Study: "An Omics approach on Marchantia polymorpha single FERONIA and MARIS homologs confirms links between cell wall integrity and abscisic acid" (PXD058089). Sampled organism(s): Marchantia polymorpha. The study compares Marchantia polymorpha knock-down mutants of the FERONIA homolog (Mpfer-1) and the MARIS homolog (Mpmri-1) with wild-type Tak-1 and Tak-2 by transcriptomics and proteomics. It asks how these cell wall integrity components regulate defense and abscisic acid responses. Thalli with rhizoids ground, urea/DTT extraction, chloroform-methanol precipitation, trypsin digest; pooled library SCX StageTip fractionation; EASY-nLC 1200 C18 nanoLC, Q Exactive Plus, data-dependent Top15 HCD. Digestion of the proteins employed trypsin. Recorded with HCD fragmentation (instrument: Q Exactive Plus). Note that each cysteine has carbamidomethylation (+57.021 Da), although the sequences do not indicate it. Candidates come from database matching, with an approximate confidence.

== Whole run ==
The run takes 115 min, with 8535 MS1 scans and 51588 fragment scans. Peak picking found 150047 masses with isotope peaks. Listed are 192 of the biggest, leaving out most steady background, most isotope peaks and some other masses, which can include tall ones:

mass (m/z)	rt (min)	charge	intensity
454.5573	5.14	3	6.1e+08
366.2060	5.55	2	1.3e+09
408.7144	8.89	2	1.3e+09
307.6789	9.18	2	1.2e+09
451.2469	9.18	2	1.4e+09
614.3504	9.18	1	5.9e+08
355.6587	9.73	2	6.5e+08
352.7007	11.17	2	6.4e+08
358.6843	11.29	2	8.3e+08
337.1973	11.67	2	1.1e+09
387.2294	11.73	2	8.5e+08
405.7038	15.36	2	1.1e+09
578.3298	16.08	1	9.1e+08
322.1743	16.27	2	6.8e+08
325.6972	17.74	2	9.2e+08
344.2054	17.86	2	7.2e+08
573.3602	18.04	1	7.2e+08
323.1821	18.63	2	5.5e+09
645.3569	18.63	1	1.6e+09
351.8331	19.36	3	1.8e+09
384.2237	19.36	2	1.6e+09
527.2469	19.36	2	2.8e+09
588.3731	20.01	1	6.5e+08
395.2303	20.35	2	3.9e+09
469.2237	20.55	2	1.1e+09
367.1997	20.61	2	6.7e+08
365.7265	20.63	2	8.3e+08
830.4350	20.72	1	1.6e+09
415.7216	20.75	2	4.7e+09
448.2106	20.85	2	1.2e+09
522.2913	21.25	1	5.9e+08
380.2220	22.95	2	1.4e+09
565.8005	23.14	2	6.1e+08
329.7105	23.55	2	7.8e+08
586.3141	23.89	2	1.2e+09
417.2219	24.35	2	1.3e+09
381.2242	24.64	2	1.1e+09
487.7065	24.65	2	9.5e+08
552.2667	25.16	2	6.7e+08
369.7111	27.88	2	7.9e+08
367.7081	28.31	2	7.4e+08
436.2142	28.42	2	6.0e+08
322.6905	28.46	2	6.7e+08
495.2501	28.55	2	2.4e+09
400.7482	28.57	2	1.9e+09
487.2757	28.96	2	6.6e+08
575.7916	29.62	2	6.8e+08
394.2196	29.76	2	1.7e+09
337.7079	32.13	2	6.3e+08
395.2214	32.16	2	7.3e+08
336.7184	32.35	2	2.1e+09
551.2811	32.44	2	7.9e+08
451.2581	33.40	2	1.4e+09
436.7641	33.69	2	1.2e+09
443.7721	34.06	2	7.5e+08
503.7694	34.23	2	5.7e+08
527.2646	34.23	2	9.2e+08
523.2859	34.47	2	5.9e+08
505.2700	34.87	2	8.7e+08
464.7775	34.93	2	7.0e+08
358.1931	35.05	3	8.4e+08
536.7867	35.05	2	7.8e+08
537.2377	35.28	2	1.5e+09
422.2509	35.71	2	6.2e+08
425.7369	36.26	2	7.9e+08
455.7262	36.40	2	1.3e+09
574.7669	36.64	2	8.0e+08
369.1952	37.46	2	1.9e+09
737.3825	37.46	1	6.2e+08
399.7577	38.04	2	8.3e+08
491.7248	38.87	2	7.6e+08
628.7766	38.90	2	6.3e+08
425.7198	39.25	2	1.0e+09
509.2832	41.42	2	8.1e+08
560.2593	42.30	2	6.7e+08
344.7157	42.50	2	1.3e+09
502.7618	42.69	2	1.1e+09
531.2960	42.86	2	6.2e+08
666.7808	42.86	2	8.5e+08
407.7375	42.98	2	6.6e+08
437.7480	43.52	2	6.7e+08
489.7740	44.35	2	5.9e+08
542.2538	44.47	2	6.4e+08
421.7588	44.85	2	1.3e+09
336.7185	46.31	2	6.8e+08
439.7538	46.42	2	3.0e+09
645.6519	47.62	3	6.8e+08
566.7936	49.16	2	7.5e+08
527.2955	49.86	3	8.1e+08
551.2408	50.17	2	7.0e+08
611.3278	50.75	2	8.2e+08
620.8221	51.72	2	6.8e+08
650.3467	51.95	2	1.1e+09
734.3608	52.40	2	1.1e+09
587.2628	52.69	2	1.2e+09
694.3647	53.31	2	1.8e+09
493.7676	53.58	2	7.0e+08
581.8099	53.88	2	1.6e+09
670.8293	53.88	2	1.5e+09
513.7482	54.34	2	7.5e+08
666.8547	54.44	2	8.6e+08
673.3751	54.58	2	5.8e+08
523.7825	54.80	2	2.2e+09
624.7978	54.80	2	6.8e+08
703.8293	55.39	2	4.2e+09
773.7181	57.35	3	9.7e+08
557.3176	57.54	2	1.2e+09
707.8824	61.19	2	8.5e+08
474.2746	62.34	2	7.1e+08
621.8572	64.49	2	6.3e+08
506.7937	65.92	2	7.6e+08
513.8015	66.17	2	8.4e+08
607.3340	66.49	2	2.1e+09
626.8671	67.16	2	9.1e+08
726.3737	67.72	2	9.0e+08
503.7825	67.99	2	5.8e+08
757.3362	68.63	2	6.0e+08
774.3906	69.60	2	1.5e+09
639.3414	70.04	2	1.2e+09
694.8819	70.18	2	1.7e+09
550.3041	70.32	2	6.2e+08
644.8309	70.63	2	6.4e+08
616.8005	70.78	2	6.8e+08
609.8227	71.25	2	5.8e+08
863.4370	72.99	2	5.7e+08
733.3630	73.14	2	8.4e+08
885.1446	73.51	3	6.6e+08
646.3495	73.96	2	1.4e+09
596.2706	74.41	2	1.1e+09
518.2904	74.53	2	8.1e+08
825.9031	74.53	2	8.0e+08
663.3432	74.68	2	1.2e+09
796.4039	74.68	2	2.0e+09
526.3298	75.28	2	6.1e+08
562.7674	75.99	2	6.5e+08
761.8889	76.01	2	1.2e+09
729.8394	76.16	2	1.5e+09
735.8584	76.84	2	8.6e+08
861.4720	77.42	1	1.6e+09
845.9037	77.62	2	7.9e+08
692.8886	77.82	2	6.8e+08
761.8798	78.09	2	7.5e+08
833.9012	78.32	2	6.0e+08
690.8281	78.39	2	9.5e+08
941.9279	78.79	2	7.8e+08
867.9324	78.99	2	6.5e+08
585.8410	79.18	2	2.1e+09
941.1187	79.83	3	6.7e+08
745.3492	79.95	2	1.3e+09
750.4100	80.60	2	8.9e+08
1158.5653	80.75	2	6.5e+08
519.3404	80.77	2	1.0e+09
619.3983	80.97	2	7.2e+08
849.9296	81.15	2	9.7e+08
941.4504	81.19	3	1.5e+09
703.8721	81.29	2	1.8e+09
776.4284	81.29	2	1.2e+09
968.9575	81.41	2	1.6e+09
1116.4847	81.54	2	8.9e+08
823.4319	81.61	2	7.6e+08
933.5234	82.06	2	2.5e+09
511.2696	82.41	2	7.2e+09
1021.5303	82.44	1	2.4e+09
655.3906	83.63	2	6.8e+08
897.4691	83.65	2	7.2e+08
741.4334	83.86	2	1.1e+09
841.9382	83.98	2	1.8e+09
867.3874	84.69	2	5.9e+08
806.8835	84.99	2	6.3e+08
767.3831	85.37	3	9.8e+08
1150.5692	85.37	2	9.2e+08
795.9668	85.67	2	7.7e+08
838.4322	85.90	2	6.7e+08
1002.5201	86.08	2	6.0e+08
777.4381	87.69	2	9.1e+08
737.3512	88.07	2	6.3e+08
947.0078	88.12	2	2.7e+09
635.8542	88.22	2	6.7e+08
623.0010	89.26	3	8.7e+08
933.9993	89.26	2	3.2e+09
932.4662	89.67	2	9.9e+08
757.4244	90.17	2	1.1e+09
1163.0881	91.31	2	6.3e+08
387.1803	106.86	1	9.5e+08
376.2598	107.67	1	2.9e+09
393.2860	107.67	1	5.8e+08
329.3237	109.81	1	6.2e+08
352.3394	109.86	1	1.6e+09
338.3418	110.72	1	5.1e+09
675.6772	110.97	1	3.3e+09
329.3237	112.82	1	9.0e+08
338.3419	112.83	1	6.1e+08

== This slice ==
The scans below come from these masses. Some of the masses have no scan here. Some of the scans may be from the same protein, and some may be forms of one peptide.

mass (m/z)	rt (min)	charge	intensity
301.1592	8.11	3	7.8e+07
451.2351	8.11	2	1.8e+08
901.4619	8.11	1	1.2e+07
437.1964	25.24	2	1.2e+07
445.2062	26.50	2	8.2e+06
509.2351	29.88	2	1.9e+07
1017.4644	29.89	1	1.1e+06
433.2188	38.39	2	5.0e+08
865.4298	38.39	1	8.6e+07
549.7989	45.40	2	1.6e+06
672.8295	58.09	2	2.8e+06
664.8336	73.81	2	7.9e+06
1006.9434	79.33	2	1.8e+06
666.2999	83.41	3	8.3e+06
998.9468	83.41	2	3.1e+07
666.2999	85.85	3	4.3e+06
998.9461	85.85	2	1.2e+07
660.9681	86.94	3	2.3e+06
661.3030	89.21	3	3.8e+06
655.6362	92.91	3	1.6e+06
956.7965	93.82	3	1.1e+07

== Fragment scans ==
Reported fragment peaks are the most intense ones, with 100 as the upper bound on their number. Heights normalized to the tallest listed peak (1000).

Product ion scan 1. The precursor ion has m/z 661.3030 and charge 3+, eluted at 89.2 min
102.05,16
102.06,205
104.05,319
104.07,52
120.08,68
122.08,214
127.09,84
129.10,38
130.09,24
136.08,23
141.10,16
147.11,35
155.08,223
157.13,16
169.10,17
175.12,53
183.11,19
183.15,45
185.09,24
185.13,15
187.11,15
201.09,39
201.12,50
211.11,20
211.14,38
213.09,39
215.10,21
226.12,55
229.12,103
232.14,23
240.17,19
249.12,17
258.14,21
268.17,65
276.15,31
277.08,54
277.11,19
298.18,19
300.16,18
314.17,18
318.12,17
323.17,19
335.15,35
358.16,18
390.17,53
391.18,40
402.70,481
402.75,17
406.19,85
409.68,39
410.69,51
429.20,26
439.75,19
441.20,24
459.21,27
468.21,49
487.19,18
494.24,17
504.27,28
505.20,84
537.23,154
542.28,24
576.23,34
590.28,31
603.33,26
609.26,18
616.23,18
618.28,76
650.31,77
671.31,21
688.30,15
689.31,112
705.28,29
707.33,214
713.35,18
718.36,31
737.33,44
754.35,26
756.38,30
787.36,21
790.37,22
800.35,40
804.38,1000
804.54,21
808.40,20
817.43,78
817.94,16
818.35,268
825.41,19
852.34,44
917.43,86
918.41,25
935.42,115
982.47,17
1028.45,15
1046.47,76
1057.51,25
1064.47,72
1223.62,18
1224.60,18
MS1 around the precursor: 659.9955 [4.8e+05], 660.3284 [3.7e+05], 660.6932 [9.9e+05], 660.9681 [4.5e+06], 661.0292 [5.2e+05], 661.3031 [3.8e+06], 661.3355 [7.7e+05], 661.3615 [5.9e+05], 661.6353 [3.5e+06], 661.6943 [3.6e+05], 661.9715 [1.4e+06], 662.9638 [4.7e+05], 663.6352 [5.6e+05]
Interpreted peaks: y(1) at 175.12, y(2) at 335.15, y(3) at 406.19, y(4) at 537.23, y(5) at 650.31, y(6) at 707.33, y(7) at 804.38, y(7)²⁺ at 402.70, y(8) at 935.42, y(8)²⁺ at 468.21, y(9) at 1064.47, b(2) at 277.08, b(3) at 390.17, b(4) at 505.20, b(5) at 618.28, b(6) at 689.31, b(7) at 818.35, b(8) at 917.43, b(9) at 1046.47, y(2)-NH3 at 318.12, y(7)-NH3 at 787.36, b(2)-CH4SO at 213.09, b(4)-CH4SO at 441.20, b(4)-H2O at 487.19, b(6)-H2O at 671.31, b(7)-CH4SO at 754.35, b(7)-H2O at 800.35, b(9)-CH4SO at 982.47, a(5) at 590.28, a(7) at 790.37, int PG-CO at 127.09, int PG at 155.08, int LA-CO at 157.13, int LA at 185.13, int AE at 201.09, int LD-CO at 201.12, int LD at 229.12, int PGL at 268.17, int DLA at 300.16, int LAE at 314.17, int ELD at 358.16, int DLAE at 429.20, immonium E at 102.06, immonium M at 104.05
Top hit: M(+15.99)ELDLAEVEMPGLMACR selected as M+1 [99%]

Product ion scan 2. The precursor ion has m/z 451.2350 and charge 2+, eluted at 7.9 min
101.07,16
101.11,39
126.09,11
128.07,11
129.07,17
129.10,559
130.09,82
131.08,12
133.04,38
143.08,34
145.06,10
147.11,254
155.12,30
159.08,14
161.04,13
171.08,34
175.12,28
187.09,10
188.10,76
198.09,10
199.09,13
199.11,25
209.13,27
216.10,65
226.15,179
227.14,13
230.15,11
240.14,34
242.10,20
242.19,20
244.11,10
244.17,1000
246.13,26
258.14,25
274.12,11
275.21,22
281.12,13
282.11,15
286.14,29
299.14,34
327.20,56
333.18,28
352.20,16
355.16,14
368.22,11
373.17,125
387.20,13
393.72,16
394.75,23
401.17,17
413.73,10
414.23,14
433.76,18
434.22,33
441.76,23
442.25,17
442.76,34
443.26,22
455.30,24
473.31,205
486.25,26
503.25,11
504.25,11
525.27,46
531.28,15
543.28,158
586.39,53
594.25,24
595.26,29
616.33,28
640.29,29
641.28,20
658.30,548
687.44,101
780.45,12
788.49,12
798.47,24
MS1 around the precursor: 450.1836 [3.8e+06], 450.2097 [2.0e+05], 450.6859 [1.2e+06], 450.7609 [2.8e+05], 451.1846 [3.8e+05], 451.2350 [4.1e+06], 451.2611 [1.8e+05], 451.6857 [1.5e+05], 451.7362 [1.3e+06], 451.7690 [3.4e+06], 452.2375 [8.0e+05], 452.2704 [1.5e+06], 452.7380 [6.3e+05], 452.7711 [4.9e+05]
Interpreted peaks: y(1) at 147.11, y(2) at 244.17, y(5) at 616.33, y(7)²⁺ at 393.72, b(3) at 286.14, b(4) at 414.23, b(5) at 543.28, b(6) at 658.30, y(1)-H2O at 129.10, y(1)-NH3 at 130.09, y(2)-H2O at 226.15, y(2)-NH3 at 227.14, b(4)-NH3²⁺ at 199.11, b(5)-H2O at 525.27, b(6)-H2O at 640.29, b(6)-NH3 at 641.28, a(2) at 145.06, a(3) at 258.14, int LK at 242.19, int KED-H2O at 355.16, int KED at 373.17, int LKED at 486.25, immonium K at 101.11
Top hit: DGLKEDPK [99%]
Probably co-isolated: NTTIPTKK (2+), giving b(2) at 216.10, y(2) at 275.21, y(4) at 473.31, y(5) at 586.39, y(6) at 687.44, y(7) at 788.49

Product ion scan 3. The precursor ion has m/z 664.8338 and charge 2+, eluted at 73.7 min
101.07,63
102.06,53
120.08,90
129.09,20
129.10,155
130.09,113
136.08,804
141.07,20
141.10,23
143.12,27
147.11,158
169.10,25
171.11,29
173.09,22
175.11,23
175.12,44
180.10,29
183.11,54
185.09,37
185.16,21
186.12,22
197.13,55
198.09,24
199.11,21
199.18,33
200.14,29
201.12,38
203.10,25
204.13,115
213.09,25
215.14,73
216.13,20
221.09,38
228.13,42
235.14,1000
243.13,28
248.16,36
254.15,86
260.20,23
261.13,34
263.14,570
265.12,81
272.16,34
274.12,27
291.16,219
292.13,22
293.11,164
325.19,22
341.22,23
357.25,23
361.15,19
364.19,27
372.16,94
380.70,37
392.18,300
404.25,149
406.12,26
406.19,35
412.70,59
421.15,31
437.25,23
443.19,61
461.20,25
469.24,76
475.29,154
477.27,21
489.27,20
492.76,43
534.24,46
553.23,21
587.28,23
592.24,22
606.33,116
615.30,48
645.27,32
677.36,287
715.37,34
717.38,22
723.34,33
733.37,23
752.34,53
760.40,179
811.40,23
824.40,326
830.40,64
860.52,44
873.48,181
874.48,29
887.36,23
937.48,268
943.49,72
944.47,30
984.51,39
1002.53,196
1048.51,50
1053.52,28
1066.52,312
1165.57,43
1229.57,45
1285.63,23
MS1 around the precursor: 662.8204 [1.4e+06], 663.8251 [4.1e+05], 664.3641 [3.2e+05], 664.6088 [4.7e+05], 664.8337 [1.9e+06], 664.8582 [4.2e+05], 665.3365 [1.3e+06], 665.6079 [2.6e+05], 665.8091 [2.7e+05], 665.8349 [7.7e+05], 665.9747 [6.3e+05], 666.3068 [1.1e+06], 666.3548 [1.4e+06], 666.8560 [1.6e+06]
Interpreted peaks: y(1) at 147.11, y(2) at 204.13, y(3) at 291.16, y(4) at 404.25, y(5) at 475.29, y(6) at 606.33, y(7) at 677.36, y(8) at 824.40, y(8)²⁺ at 412.70, y(9) at 937.48, y(9)²⁺ at 469.24, y(10) at 1066.52, y(11)²⁺ at 615.30, b(2) at 263.14, b(3) at 392.18, b(6) at 723.34, y(1)-H2O at 129.10, y(1)-NH3 at 130.09, y(2)-H2O at 186.12, y(8)-CH4SO at 760.40, y(8)-CH4SO²⁺ at 380.70, y(9)-CH4SO at 873.48, y(9)-CH4SO²⁺ at 437.25, y(10)-CH4SO at 1002.53, y(10)-H2O at 1048.51, a(2) at 235.14, a(3) at 364.19, int LS-H2O at 183.11, int LS at 201.12, int EI-CO at 215.14, int EI at 243.13, int ALS-H2O at 254.15, int IM(+15.99) at 261.13, int YE-CO at 265.12, int ALS at 272.16, int AMA at 274.12, int YE at 293.11, int YEI at 406.19, int M(+15.99)AMA at 421.15, int EIM(+15.99)A at 461.20, int YEIM(+15.99) at 553.23, immonium E at 102.06, immonium Y at 136.08
Top hit: VYEIM(+15.99)AMALSGK [99%]

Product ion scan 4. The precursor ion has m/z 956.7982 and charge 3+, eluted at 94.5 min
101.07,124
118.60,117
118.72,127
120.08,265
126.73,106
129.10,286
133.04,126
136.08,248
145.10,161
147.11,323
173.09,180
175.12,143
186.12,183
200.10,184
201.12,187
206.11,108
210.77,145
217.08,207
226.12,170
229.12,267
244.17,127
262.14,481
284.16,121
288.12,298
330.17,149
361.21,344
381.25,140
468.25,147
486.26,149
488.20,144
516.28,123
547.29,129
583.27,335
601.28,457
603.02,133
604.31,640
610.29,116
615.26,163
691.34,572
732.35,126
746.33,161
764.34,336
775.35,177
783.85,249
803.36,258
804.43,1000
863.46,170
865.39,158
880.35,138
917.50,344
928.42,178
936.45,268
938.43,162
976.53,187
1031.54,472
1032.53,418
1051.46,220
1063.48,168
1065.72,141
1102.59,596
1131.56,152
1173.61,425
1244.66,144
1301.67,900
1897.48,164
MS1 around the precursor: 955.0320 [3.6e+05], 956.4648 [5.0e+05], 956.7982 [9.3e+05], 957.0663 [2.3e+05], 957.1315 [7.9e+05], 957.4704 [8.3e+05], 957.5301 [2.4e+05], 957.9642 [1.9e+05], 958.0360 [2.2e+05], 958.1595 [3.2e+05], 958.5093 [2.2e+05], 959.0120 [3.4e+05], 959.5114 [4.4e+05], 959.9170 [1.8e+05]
Interpreted peaks: no assignments
Top hit: unassigned

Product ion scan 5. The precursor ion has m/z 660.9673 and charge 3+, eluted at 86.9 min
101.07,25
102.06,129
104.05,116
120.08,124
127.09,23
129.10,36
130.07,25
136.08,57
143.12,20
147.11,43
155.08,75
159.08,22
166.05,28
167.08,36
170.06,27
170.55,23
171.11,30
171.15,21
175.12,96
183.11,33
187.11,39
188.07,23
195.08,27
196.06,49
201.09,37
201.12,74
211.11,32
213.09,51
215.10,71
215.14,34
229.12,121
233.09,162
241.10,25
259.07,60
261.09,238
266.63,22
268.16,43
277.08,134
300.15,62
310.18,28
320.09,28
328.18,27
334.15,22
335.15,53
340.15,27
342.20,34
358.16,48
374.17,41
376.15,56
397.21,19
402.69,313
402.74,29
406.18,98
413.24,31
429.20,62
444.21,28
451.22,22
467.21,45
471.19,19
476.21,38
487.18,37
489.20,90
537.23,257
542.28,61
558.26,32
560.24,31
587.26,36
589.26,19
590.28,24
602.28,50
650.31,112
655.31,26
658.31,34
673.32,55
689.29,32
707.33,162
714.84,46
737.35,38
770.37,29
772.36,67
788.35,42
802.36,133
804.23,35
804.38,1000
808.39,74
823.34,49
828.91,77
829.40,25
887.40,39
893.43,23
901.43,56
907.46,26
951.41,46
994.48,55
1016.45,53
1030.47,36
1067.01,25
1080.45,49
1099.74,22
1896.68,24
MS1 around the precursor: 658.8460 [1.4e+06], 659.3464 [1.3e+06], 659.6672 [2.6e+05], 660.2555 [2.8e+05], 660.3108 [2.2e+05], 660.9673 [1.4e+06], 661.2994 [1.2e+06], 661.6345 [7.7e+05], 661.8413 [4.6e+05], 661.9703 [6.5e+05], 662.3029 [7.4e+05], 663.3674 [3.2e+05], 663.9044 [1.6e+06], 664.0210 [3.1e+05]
Interpreted peaks: y(1) at 175.12, y(2) at 335.15, y(3) at 406.18, y(4) at 537.23, y(5) at 650.31, y(6) at 707.33, y(7) at 804.38, y(7)²⁺ at 402.69, y(8) at 951.41, y(8)²⁺ at 476.21, y(9) at 1080.45, b(2) at 261.09, b(3) at 374.17, b(4) at 489.20, b(5) at 602.28, b(6) at 673.32, b(7) at 802.36, b(8) at 901.43, b(9) at 1030.47, y(8)-CH4SO²⁺ at 444.21, b(4)-H2O at 471.19, b(6)-H2O at 655.31, a(2) at 233.09, int PG-CO at 127.09, int GL-CO at 143.12, int PG at 155.08, int GL at 171.11, int AE at 201.09, int LD-CO at 201.12, int LD at 229.12, int EM(+15.99)-H2O at 259.07, int PGL at 268.16, int EM(+15.99) at 277.08, int DLA at 300.15, int ELD-H2O at 340.15, int LDL at 342.20, int ELD at 358.16, int VEM(+15.99) at 376.15, int LDLA at 413.24, int DLAE at 429.20, immonium E at 102.06, immonium M at 104.05
Top hit: MELDLAEVEM(+15.99)PGLMACR [99%]

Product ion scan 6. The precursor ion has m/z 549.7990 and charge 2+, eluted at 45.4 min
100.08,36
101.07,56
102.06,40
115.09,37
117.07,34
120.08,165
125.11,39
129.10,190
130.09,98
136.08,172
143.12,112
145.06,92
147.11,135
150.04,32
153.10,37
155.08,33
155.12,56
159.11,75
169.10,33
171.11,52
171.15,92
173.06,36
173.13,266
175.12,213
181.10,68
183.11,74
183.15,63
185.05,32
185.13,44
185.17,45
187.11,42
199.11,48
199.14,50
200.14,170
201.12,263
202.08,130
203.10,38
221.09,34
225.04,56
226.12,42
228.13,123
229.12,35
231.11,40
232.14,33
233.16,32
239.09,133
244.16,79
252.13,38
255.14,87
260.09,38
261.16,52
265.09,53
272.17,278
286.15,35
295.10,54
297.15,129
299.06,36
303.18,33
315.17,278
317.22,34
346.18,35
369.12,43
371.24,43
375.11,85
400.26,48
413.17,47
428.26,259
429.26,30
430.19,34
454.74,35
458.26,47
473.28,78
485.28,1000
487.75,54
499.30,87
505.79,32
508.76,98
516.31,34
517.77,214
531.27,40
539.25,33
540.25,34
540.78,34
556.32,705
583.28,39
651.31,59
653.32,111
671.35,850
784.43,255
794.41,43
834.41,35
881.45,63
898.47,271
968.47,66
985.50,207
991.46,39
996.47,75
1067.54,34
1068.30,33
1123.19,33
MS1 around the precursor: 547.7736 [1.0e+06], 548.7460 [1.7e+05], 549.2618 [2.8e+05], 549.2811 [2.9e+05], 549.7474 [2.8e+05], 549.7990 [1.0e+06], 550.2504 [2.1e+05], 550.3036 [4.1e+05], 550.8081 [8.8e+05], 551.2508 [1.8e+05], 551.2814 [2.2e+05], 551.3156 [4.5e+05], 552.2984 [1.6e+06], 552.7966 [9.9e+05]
Interpreted peaks: y(1) at 175.12, y(2) at 272.17, y(3) at 371.24, y(4) at 428.26, y(5) at 499.30, y(6) at 556.32, y(8) at 784.43, y(9) at 898.47, y(10) at 985.50, b(2) at 201.12, b(3) at 315.17, y(2)-NH3 at 255.14, y(9)-NH3 at 881.45, y(10)-NH3 at 968.47, b(2)-H2O at 183.11, b(3)-H2O at 297.15, b(7)-H2O at 653.32, a(2) at 173.13, int DG-CO at 145.06, int DG at 173.06, int NL-CO at 200.14, int SN at 202.08, int NL at 228.13, int LD at 229.12, int SNLD at 430.19
Top hit: LSNLDGAGVPR [99%]

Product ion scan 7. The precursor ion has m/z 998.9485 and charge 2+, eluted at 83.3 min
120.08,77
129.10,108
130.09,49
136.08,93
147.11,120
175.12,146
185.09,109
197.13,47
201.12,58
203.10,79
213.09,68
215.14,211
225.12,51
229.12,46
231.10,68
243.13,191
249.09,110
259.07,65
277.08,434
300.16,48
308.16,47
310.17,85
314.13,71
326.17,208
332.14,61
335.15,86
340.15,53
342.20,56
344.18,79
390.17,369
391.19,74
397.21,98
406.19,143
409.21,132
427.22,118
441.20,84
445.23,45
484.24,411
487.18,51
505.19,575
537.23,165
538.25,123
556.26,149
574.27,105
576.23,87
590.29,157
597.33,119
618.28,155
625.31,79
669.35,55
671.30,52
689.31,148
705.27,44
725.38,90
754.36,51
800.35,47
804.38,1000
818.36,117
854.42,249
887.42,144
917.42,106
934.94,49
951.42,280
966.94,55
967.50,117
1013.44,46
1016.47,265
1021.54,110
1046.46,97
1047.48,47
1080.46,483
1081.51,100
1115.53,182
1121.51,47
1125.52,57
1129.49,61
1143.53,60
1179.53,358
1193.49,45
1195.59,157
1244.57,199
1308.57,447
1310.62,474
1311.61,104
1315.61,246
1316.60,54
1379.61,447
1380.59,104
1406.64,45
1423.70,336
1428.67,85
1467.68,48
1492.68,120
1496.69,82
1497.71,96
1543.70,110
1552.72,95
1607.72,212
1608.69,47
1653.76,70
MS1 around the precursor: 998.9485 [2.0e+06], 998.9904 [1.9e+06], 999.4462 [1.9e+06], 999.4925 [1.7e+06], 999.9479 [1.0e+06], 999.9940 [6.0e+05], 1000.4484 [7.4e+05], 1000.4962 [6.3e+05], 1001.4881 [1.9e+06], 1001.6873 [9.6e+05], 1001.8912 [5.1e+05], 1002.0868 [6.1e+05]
Against scan 5, this peptide measures about 16.00 Da heavier. Recurring here: that scan's y(1), y(2), y(3), y(4), y(7), y(8) and y(9). Shifted by that mass: that scan's b(2) to 277.08, b(3) to 390.17, b(4) to 505.19, b(5) to 618.28, b(6) to 689.31.
Interpreted peaks: y(1) at 175.12, y(2) at 335.15, y(3) at 406.19, y(4) at 537.23, y(7) at 804.38, y(8) at 951.42, y(9) at 1080.46, y(10) at 1179.53, y(11) at 1308.57, y(12) at 1379.61, y(13) at 1492.68, y(14) at 1607.72, b(2) at 277.08, b(3) at 390.17, b(4) at 505.19, b(5) at 618.28, b(6) at 689.31, b(7) at 818.36, b(8) at 917.42, b(9) at 1046.46, y(8)-CH4SO at 887.42, y(9)-CH4SO at 1016.47, y(10)-CH4SO at 1115.53, y(11)-CH4SO at 1244.57, y(12)-CH4SO at 1315.61, b(2)-CH4SO at 213.09, b(2)-H2O at 259.07, b(3)-CH4SO at 326.17, b(4)-CH4SO at 441.20, b(4)-H2O at 487.18, b(6)-CH4SO at 625.31, b(6)-H2O at 671.30, b(7)-CH4SO at 754.36, b(7)-H2O at 800.35, a(2) at 249.09, a(5) at 590.29, prec-CH4SO²⁺ at 966.94, int LD-CO at 201.12, int LD at 229.12, int DLA at 300.16, int LDL at 342.20
Top hit: M(+15.99)ELDLAEVEM(+15.99)PGLMACR [99%]
Probably co-isolated: ELTTEIDNNIEQISSYK (2+), giving y(1) at 147.11, b(2) at 243.13, y(2) at 310.17, b(3) at 344.18, y(3) at 397.21, y(4) at 484.24, b(5) at 574.27, y(5) at 597.33, y(6) at 725.38, y(7) at 854.42, y(10) at 1195.59, y(11) at 1310.62, y(12) at 1423.70

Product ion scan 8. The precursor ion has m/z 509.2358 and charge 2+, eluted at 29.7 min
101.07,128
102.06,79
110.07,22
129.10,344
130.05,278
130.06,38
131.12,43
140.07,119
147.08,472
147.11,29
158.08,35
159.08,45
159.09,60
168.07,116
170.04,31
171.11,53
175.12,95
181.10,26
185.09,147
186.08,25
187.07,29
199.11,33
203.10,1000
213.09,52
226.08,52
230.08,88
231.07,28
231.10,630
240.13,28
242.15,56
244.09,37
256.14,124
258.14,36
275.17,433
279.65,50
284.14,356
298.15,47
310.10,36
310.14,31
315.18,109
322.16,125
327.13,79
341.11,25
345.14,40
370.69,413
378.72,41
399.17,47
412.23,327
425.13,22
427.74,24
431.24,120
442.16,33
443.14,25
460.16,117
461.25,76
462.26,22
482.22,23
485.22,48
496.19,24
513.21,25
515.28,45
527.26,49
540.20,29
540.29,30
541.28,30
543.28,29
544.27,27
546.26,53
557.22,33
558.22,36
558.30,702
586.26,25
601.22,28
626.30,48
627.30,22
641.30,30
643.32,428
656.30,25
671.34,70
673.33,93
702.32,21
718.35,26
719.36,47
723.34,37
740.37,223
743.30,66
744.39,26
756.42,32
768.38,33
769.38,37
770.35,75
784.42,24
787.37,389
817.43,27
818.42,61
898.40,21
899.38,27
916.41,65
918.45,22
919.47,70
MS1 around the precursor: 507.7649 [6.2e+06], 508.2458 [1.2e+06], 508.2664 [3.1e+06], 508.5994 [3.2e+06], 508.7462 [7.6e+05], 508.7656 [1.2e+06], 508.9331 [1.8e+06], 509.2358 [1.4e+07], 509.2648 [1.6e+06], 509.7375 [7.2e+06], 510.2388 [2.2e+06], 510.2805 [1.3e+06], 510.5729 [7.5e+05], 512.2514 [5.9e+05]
Interpreted peaks: y(1) at 147.08, y(2) at 275.17, y(3) at 461.25, y(4) at 558.30, y(4)²⁺ at 279.65, y(5) at 673.33, y(6) at 787.37, y(7) at 916.41, b(2) at 231.10, b(3) at 345.14, b(4) at 460.16, b(5) at 557.22, b(6) at 743.30, y(1)-NH3 at 130.05, y(2)-NH3 at 258.14, y(4)-H2O at 540.29, y(4)-NH3 at 541.28, y(5)-NH3 at 656.30, y(6)-NH3 at 770.35, y(7)-H2O at 898.40, y(7)-NH3 at 899.38, b(2)-H2O at 213.09, b(3)-H2O at 327.13, b(4)-H2O at 442.16, b(4)-NH3 at 443.14, b(5)-NH3 at 540.20, a(2) at 203.10, int EN-H2O at 226.08, int ND at 230.08, int EN at 244.09, int PW-CO at 256.14, int PW at 284.14, int WK at 315.18, int DPW at 399.17, int PWK at 412.23, int NDPW at 513.21, int DPWK at 527.26, immonium Q at 101.07, immonium E at 102.06, immonium W at 159.09
Top hit: TENDPWKQ [99%]

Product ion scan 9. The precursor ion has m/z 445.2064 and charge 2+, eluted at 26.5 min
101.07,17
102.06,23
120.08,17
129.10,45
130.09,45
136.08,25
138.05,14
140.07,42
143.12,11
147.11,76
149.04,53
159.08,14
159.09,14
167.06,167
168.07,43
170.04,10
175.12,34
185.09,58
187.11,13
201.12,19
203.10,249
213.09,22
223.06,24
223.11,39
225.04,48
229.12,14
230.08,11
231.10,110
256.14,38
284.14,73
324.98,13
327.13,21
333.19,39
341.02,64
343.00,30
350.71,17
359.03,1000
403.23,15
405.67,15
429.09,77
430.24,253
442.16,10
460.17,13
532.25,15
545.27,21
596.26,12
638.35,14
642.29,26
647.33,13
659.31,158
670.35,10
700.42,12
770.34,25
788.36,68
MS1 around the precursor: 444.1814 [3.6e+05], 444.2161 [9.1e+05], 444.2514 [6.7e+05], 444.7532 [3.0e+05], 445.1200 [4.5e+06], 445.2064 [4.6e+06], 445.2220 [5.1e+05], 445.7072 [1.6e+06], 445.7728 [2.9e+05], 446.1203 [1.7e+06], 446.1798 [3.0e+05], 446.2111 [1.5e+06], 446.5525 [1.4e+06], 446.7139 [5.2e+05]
Relative to scan 8, this peptide measures about 128.06 Da lighter. Recurring here: scan 8's b(2) and b(4). Moved by the same mass: scan 8's y(2) to 147.11 (y(1) here), y(3) to 333.19 (y(2) here), y(4) to 430.24 (y(3) here), y(5) to 545.27 (y(4) here), y(6) to 659.31 (y(5) here).
Interpreted peaks: y(1) at 147.11, y(2) at 333.19, y(3) at 430.24, y(4) at 545.27, y(5) at 659.31, y(6) at 788.36, b(2) at 231.10, b(4) at 460.17, y(1)-H2O at 129.10, y(1)-NH3 at 130.09, y(5)-NH3 at 642.29, y(6)-H2O at 770.34, b(2)-H2O at 213.09, b(3)-H2O at 327.13, b(4)-H2O at 442.16, a(2) at 203.10, immonium E at 102.06, immonium W at 159.09
Top hit: TENDPWK [99%]

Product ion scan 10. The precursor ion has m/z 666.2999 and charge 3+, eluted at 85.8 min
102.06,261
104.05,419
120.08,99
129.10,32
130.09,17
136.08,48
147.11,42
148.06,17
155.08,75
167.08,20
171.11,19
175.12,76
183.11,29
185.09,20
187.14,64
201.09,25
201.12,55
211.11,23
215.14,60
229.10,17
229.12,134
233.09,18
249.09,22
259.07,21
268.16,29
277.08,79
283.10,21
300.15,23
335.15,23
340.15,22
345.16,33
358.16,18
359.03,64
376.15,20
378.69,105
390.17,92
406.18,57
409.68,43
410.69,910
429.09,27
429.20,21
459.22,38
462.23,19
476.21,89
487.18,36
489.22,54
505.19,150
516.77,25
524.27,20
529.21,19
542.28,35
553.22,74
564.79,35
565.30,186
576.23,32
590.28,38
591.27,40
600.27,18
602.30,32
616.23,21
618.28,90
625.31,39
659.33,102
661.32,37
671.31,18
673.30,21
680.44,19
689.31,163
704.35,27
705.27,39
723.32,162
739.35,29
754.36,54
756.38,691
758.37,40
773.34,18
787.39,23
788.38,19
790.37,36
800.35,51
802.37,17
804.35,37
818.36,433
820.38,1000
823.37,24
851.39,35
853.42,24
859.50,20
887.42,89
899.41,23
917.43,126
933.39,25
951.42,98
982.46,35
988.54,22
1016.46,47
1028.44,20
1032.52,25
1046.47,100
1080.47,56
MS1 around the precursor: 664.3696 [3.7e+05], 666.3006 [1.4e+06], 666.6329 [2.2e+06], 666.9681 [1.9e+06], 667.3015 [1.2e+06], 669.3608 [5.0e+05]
The same neutral mass as scan 7, at another charge, but 3 min later. A modification may sit on another residue here, which would move the fragments between the two sites. The peaks in common include scan 7's b(7), b(8), b(9), y(1), y(2), y(3), y(8) and y(9).
Interpreted peaks: y(1) at 175.12, y(2) at 335.15, y(3) at 406.18, y(4) at 553.22, y(6) at 723.32, y(7) at 820.38, y(7)²⁺ at 410.69, y(8) at 951.42, y(8)²⁺ at 476.21, y(9) at 1080.47, b(2) at 277.08, b(3) at 390.17, b(4) at 505.19, b(5) at 618.28, b(6) at 689.31, b(7) at 818.36, b(8) at 917.43, b(9) at 1046.47, y(4)-CH4SO at 489.22, y(5)-CH4SO at 602.30, y(6)-CH4SO at 659.33, y(7)-CH4SO at 756.38, y(7)-CH4SO²⁺ at 378.69, y(8)-CH4SO at 887.42, y(9)-CH4SO at 1016.46, b(2)-H2O at 259.07, b(4)-H2O at 487.18, b(5)-H2O at 600.27, b(6)-CH4SO at 625.31, b(6)-H2O at 671.31, b(7)-CH4SO at 754.36, b(7)-H2O at 800.35, b(8)-H2O at 899.41, b(9)-CH4SO at 982.46, a(2) at 249.09, a(6) at 661.32, a(7) at 790.37, int PG at 155.08, int GL at 171.11, int AE at 201.09, int LD-CO at 201.12, int MP at 229.10, int LD at 229.12, int PGL at 268.16, int DLA at 300.15, int ELD-H2O at 340.15, int ELD at 358.16, int DLAE at 429.20, immonium E at 102.06, immonium M at 104.05
Top hit: M(+15.99)ELDLAEVEMPGLM(+15.99)ACR [99%]

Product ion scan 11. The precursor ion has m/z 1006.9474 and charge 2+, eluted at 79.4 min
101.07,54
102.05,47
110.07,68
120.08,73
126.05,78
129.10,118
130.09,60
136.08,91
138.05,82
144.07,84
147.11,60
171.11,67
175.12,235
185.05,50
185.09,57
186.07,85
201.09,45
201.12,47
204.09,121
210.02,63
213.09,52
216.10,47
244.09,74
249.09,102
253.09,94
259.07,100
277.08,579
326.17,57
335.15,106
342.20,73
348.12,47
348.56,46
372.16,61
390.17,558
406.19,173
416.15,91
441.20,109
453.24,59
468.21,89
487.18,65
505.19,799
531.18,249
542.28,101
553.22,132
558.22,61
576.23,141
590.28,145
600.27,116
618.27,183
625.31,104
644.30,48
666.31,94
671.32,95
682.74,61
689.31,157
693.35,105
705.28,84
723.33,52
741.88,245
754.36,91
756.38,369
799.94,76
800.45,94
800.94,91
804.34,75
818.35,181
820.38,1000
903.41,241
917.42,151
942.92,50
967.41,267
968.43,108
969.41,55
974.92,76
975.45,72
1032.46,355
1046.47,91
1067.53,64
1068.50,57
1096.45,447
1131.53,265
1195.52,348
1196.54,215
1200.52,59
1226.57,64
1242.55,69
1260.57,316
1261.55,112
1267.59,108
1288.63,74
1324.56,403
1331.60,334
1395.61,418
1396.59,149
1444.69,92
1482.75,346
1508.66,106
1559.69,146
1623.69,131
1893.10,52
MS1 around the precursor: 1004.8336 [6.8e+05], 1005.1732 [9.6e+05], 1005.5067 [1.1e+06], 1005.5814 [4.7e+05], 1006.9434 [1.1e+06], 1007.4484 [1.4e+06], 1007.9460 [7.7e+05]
Interpreted peaks: y(1) at 175.12, y(2) at 335.15, y(3) at 406.19, y(8) at 967.41, y(9) at 1096.45, y(10) at 1195.52, y(11) at 1324.56, y(12) at 1395.61, y(14) at 1623.69, b(2) at 277.08, b(3) at 390.17, b(4) at 505.19, b(5) at 618.27, b(6) at 689.31, b(7) at 818.35, b(8) at 917.42, b(9) at 1046.47, b(12) at 1331.60, b(13) at 1444.69, b(2)-CH4SO at 213.09, b(2)-H2O at 259.07, b(3)-CH4SO at 326.17, b(3)-H2O at 372.16, b(4)-CH4SO at 441.20, b(4)-H2O at 487.18, b(5)-H2O at 600.27, b(6)-CH4SO at 625.31, b(7)-CH4SO at 754.36, b(12)-CH4SO at 1267.59, a(2) at 249.09, a(5) at 590.28, int GL at 171.11, int AE at 201.09, int LDL at 342.20, immonium E at 102.05
Top hit: M(+15.99)ELDLAEVEMPGLM(+31.99)ACR [50%] / M(+15.99)ELDLAEVEM(+31.99)PGLMACR [40%]
The doubt is over which residue is modified.

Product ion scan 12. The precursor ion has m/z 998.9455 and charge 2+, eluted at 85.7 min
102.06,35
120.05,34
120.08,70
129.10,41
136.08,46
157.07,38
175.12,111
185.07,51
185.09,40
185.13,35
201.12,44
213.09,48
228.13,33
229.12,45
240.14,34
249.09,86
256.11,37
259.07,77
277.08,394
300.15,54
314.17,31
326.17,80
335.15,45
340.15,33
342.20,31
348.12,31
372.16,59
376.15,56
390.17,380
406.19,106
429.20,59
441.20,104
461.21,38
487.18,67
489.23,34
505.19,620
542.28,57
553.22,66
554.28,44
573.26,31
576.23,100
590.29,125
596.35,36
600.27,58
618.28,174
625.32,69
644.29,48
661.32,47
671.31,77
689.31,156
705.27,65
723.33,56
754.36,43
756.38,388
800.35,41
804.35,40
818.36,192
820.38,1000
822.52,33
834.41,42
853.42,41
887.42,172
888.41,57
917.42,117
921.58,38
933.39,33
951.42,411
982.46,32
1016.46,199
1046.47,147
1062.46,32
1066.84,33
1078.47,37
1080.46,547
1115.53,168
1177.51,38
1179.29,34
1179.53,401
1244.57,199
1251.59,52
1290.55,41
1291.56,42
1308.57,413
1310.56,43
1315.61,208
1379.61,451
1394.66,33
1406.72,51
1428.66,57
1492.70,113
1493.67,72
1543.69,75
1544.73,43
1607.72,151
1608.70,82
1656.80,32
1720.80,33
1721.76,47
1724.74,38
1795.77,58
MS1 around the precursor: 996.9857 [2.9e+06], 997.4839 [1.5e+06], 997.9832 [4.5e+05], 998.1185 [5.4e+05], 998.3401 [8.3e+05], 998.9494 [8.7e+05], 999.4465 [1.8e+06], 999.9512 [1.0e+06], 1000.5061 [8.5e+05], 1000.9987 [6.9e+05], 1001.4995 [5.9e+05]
Same neutral mass as scan 10, in a different charge state and at about the same time. The peaks in common include scan 10's y(1), y(2), y(3), y(4), y(6), y(7), y(8) and y(9).
Interpreted peaks: y(1) at 175.12, y(2) at 335.15, y(3) at 406.19, y(4) at 553.22, y(6) at 723.33, y(7) at 820.38, y(8) at 951.42, y(9) at 1080.46, y(10) at 1179.53, y(11) at 1308.57, y(12) at 1379.61, y(13) at 1492.70, y(14) at 1607.72, y(15) at 1720.80, b(2) at 277.08, b(3) at 390.17, b(4) at 505.19, b(5) at 618.28, b(6) at 689.31, b(7) at 818.36, b(8) at 917.42, b(9) at 1046.47, b(10) at 1177.51, y(7)-CH4SO at 756.38, y(8)-CH4SO at 887.42, y(9)-CH4SO at 1016.46, y(10)-CH4SO at 1115.53, y(11)-CH4SO at 1244.57, y(11)-H2O at 1290.55, y(12)-CH4SO at 1315.61, y(15)-CH4SO at 1656.80, b(2)-CH4SO at 213.09, b(2)-H2O at 259.07, b(3)-CH4SO at 326.17, b(3)-H2O at 372.16, b(4)-CH4SO at 441.20, b(4)-H2O at 487.18, b(5)-CH4SO at 554.28, b(5)-H2O at 600.27, b(6)-CH4SO at 625.32, b(7)-CH4SO at 754.36, b(7)-H2O at 800.35, a(2) at 249.09, a(6) at 661.32, int LA at 185.13, int LD-CO at 201.12, int LD at 229.12, int DLA at 300.15, int LAE at 314.17, int LDL at 342.20, int DLAE at 429.20, immonium E at 102.06, y(11)-H2O+i at 1291.56
Top hit: M(+15.99)ELDLAEVEMPGLM(+15.99)ACR [99%]

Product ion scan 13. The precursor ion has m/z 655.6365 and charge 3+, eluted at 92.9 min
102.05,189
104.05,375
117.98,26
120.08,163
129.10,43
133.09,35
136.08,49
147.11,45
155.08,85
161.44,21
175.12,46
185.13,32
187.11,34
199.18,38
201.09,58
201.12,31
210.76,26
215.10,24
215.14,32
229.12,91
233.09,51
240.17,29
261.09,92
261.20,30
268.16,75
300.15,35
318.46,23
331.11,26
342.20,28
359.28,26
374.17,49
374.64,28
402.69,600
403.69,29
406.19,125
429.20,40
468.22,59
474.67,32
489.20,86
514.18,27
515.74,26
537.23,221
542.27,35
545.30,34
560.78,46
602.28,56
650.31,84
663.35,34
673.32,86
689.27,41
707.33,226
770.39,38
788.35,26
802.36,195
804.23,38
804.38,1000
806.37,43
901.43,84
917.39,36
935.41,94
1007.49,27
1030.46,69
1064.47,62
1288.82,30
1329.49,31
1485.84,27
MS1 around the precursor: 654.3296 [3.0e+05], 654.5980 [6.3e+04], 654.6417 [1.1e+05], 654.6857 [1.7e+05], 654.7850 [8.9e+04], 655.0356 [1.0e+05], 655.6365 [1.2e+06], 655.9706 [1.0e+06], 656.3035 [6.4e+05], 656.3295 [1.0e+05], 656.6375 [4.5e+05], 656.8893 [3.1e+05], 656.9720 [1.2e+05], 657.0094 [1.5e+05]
Compared with scan 5, this peptide measures about 15.99 Da lighter. Recurring here: scan 5's b(9), y(1), y(3), y(4), y(5), y(6), y(7) and y(7)²⁺. Shifted by that mass, divided by the ion's charge: scan 5's y(8) to 935.41, y(8)²⁺ to 468.22, y(9) to 1064.47.
Interpreted peaks: y(1) at 175.12, y(3) at 406.19, y(4) at 537.23, y(5) at 650.31, y(6) at 707.33, y(7) at 804.38, y(7)²⁺ at 402.69, y(8) at 935.41, y(8)²⁺ at 468.22, y(9) at 1064.47, b(2) at 261.09, b(3) at 374.17, b(4) at 489.20, b(5) at 602.28, b(6) at 673.32, b(7) at 802.36, b(8) at 901.43, b(9) at 1030.46, a(2) at 233.09, int PG at 155.08, int LA at 185.13, int AE at 201.09, int LD-CO at 201.12, int LD at 229.12, int PGL at 268.16, int DLA at 300.15, int LDL at 342.20, int DLAE at 429.20, immonium E at 102.05, immonium M at 104.05
Top hit: MELDLAEVEMPGLMACR [99%]

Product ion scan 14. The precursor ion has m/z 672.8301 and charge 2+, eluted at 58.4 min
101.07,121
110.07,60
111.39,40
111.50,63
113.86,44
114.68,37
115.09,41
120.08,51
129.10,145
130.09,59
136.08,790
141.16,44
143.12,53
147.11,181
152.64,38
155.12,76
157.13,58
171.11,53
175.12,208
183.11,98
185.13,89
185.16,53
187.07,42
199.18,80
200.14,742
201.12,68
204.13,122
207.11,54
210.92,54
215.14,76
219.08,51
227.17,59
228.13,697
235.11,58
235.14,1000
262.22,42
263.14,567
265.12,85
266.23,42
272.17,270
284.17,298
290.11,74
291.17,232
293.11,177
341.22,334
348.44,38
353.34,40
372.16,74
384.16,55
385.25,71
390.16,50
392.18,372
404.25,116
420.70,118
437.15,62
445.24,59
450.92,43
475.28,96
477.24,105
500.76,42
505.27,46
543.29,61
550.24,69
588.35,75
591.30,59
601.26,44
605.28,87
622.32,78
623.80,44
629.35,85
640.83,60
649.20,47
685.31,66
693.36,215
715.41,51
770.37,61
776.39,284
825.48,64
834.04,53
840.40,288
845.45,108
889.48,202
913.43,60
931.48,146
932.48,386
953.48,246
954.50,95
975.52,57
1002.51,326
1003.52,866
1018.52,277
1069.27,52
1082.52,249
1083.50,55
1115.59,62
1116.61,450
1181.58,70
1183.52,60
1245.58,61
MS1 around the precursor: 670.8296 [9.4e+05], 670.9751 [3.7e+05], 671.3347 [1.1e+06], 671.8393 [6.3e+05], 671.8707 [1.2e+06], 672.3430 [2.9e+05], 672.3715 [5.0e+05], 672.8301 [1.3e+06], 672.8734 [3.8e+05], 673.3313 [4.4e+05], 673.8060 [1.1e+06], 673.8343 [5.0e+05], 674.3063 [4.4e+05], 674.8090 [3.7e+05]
Compared with scan 3, the neutral mass is about 15.99 Da heavier. Recurring here: scan 3's b(2), b(3), y(1), y(2), y(3), y(4) and y(5). Moved by the same mass, divided by the ion's charge: that scan's y(6) to 622.32, y(7) to 693.36, y(8) to 840.40, y(8)²⁺ to 420.70, y(9) to 953.48.
Interpreted peaks: y(1) at 147.11, y(2) at 204.13, y(3) at 291.17, y(4) at 404.25, y(5) at 475.28, y(6) at 622.32, y(7) at 693.36, y(8) at 840.40, y(8)²⁺ at 420.70, y(9) at 953.48, y(9)²⁺ at 477.24, y(10) at 1082.52, y(11) at 1245.58, b(2) at 263.14, b(3) at 392.18, b(4) at 505.27, y(1)-H2O at 129.10, y(1)-NH3 at 130.09, y(8)-CH4SO at 776.39, y(9)-CH4SO at 889.48, y(9)-CH4SO²⁺ at 445.24, y(10)-CH4SO at 1018.52, y(11)-CH4SO at 1181.58, a(2) at 235.14, prec-CH4SO²⁺ at 640.83, int AM(+15.99)A at 290.11, int M(+15.99)AM(+15.99)A at 437.15, immonium Y at 136.08
Top hit: VYEIM(+15.99)AM(+15.99)ALSGK [99%]

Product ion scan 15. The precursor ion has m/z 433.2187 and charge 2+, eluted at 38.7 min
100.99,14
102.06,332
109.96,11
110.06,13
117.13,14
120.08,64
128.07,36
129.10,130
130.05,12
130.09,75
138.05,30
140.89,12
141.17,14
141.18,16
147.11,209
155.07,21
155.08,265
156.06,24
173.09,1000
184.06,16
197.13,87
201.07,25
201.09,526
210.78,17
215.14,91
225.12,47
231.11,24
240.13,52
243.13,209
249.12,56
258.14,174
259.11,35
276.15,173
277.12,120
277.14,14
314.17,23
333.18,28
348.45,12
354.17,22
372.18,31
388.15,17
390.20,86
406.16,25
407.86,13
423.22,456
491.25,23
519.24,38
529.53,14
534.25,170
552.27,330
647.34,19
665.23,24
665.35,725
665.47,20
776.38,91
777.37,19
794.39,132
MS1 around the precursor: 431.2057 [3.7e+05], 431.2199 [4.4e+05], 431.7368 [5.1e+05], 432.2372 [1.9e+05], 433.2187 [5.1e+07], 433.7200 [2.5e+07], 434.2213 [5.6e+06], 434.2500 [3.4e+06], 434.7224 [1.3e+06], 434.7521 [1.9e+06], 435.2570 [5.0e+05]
Interpreted peaks: y(1) at 147.11, y(2) at 276.15, y(3) at 423.22, y(4) at 552.27, y(5) at 665.35, y(5)²⁺ at 333.18, y(6) at 794.39, b(2) at 201.09, b(3) at 314.17, y(1)-H2O at 129.10, y(1)-NH3 at 130.09, y(2)-H2O at 258.14, y(4)-H2O at 534.25, y(5)-H2O at 647.34, y(6)-H2O at 776.38, a(2) at 173.09, int EI-CO at 215.14, int EI-H2O at 225.12, int EI at 243.13, int EF-CO at 249.12, int EF-H2O at 259.11, int EF at 277.12, int EIE-H2O at 354.17, int EIE at 372.18, int EFE-H2O at 388.15, int IEF at 390.20, int EFE at 406.16, int EIEF at 519.24, immonium E at 102.06, immonium F at 120.08
Top hit: AEIEFEK [99%]

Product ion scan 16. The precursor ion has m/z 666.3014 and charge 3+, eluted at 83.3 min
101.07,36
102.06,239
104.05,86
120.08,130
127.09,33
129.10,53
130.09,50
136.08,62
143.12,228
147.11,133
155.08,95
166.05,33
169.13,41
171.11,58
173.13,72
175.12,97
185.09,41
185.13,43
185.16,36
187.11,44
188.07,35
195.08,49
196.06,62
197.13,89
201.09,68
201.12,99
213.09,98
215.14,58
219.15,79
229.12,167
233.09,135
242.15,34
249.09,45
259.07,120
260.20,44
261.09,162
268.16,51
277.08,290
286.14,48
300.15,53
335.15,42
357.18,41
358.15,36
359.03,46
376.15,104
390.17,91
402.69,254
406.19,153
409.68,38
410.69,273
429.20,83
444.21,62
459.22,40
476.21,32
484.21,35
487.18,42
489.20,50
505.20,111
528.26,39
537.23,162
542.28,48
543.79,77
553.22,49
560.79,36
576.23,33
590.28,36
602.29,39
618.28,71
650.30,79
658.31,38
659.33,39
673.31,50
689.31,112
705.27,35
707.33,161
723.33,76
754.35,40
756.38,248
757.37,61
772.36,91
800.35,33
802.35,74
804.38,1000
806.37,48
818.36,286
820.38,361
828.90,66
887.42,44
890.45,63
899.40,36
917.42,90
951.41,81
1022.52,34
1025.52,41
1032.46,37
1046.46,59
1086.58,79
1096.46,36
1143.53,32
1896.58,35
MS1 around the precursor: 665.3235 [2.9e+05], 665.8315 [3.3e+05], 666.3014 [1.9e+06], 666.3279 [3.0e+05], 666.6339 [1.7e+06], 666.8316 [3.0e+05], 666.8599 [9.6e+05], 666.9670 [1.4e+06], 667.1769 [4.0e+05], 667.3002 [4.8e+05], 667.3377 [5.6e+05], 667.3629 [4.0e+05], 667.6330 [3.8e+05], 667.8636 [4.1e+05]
Same neutral mass as scan 7, in a different charge state and at about the same time. Recurring here: scan 7's b(8), b(9), y(1), y(2), y(3), y(4), y(7) and y(8).
Interpreted peaks: y(1) at 175.12, y(2) at 335.15, y(3) at 406.19, y(4) at 537.23, y(5) at 650.30, y(6) at 707.33, y(7) at 804.38, y(7)²⁺ at 402.69, y(8) at 951.41, y(8)²⁺ at 476.21, b(2) at 277.08, b(3) at 390.17, b(4) at 505.20, b(5) at 618.28, b(6) at 689.31, b(7) at 818.36, b(8) at 917.42, b(9) at 1046.46, y(8)-CH4SO at 887.42, y(8)-CH4SO²⁺ at 444.21, b(2)-CH4SO at 213.09, b(2)-H2O at 259.07, b(4)-H2O at 487.18, b(7)-CH4SO at 754.35, b(7)-H2O at 800.35, b(8)-H2O at 899.40, a(2) at 249.09, a(5) at 590.28, int PGL at 268.16, int DLA at 300.15, int VEM(+15.99) at 376.15, int DLAE at 429.20, immonium E at 102.06, immonium M at 104.05
Top hit: M(+15.99)ELDLAEVEM(+15.99)PGLMACR [98%]

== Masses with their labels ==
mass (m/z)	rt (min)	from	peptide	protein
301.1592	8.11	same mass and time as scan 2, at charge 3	DGLKEDPK	Adenosylhomocysteinase (A0A176W2L4)
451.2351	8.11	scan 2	DGLKEDPK	Adenosylhomocysteinase (A0A176W2L4)
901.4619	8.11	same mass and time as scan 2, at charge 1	DGLKEDPK	Adenosylhomocysteinase (A0A176W2L4)
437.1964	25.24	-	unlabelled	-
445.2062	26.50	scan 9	TENDPWK	Histidine kinase/HSP90-like ATPase domain-containing protein (A0AAF6BIT8)
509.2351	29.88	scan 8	TENDPWKQ	Histidine kinase/HSP90-like ATPase domain-containing protein (A0AAF6BIT8)
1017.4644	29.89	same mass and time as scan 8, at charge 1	TENDPWKQ	Histidine kinase/HSP90-like ATPase domain-containing protein (A0AAF6BIT8)
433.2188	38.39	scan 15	AEIEFEK	Adenosylhomocysteinase (A0A176W2L4)
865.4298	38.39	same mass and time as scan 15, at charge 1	AEIEFEK	Adenosylhomocysteinase (A0A176W2L4)
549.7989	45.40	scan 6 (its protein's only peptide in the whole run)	LSNLDGAGVPR	ZZ-type domain-containing protein (A0AAF6B6B8) (rests on one peptide)
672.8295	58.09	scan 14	VYEIM(+15.99)AM(+15.99)ALSGK	Histidine kinase/HSP90-like ATPase domain-containing protein (A0AAF6BIT8)
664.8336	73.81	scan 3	VYEIM(+15.99)AMALSGK	Histidine kinase/HSP90-like ATPase domain-containing protein (A0AAF6BIT8)
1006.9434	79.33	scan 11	M(+15.99)ELDLAEVEMPGLM(+31.99)ACR (site uncertain)	Adenosylhomocysteinase (A0A176W2L4)
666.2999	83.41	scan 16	M(+15.99)ELDLAEVEM(+15.99)PGLMACR	Adenosylhomocysteinase (A0A176W2L4)
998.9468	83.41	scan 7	M(+15.99)ELDLAEVEM(+15.99)PGLMACR	Adenosylhomocysteinase (A0A176W2L4)
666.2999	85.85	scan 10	M(+15.99)ELDLAEVEMPGLM(+15.99)ACR	Adenosylhomocysteinase (A0A176W2L4)
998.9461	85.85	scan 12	M(+15.99)ELDLAEVEMPGLM(+15.99)ACR	Adenosylhomocysteinase (A0A176W2L4)
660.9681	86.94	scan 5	MELDLAEVEM(+15.99)PGLMACR	Adenosylhomocysteinase (A0A176W2L4)
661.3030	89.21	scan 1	M(+15.99)ELDLAEVEMPGLMACR selected as M+1	Adenosylhomocysteinase (A0A176W2L4)
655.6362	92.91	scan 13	MELDLAEVEMPGLMACR	Adenosylhomocysteinase (A0A176W2L4)
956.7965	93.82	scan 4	unlabelled	-

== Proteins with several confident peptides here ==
- Scans 1, 2, 5, 7, 10, 11, 12, 13, 15 and 16: 3 peptides of Adenosylhomocysteinase (AXG93_4360s1170, A0A176W2L4). These scans cover residues 142-158, 268-274 and 298-305 of its 600 residues.
- Scans 3, 8, 9 and 14: 3 peptides of Histidine kinase/HSP90-like ATPase domain-containing protein (Mp_5g15940, A0AAF6BIT8). These scans cover residues 783-794 and 829-836 of its 836 residues.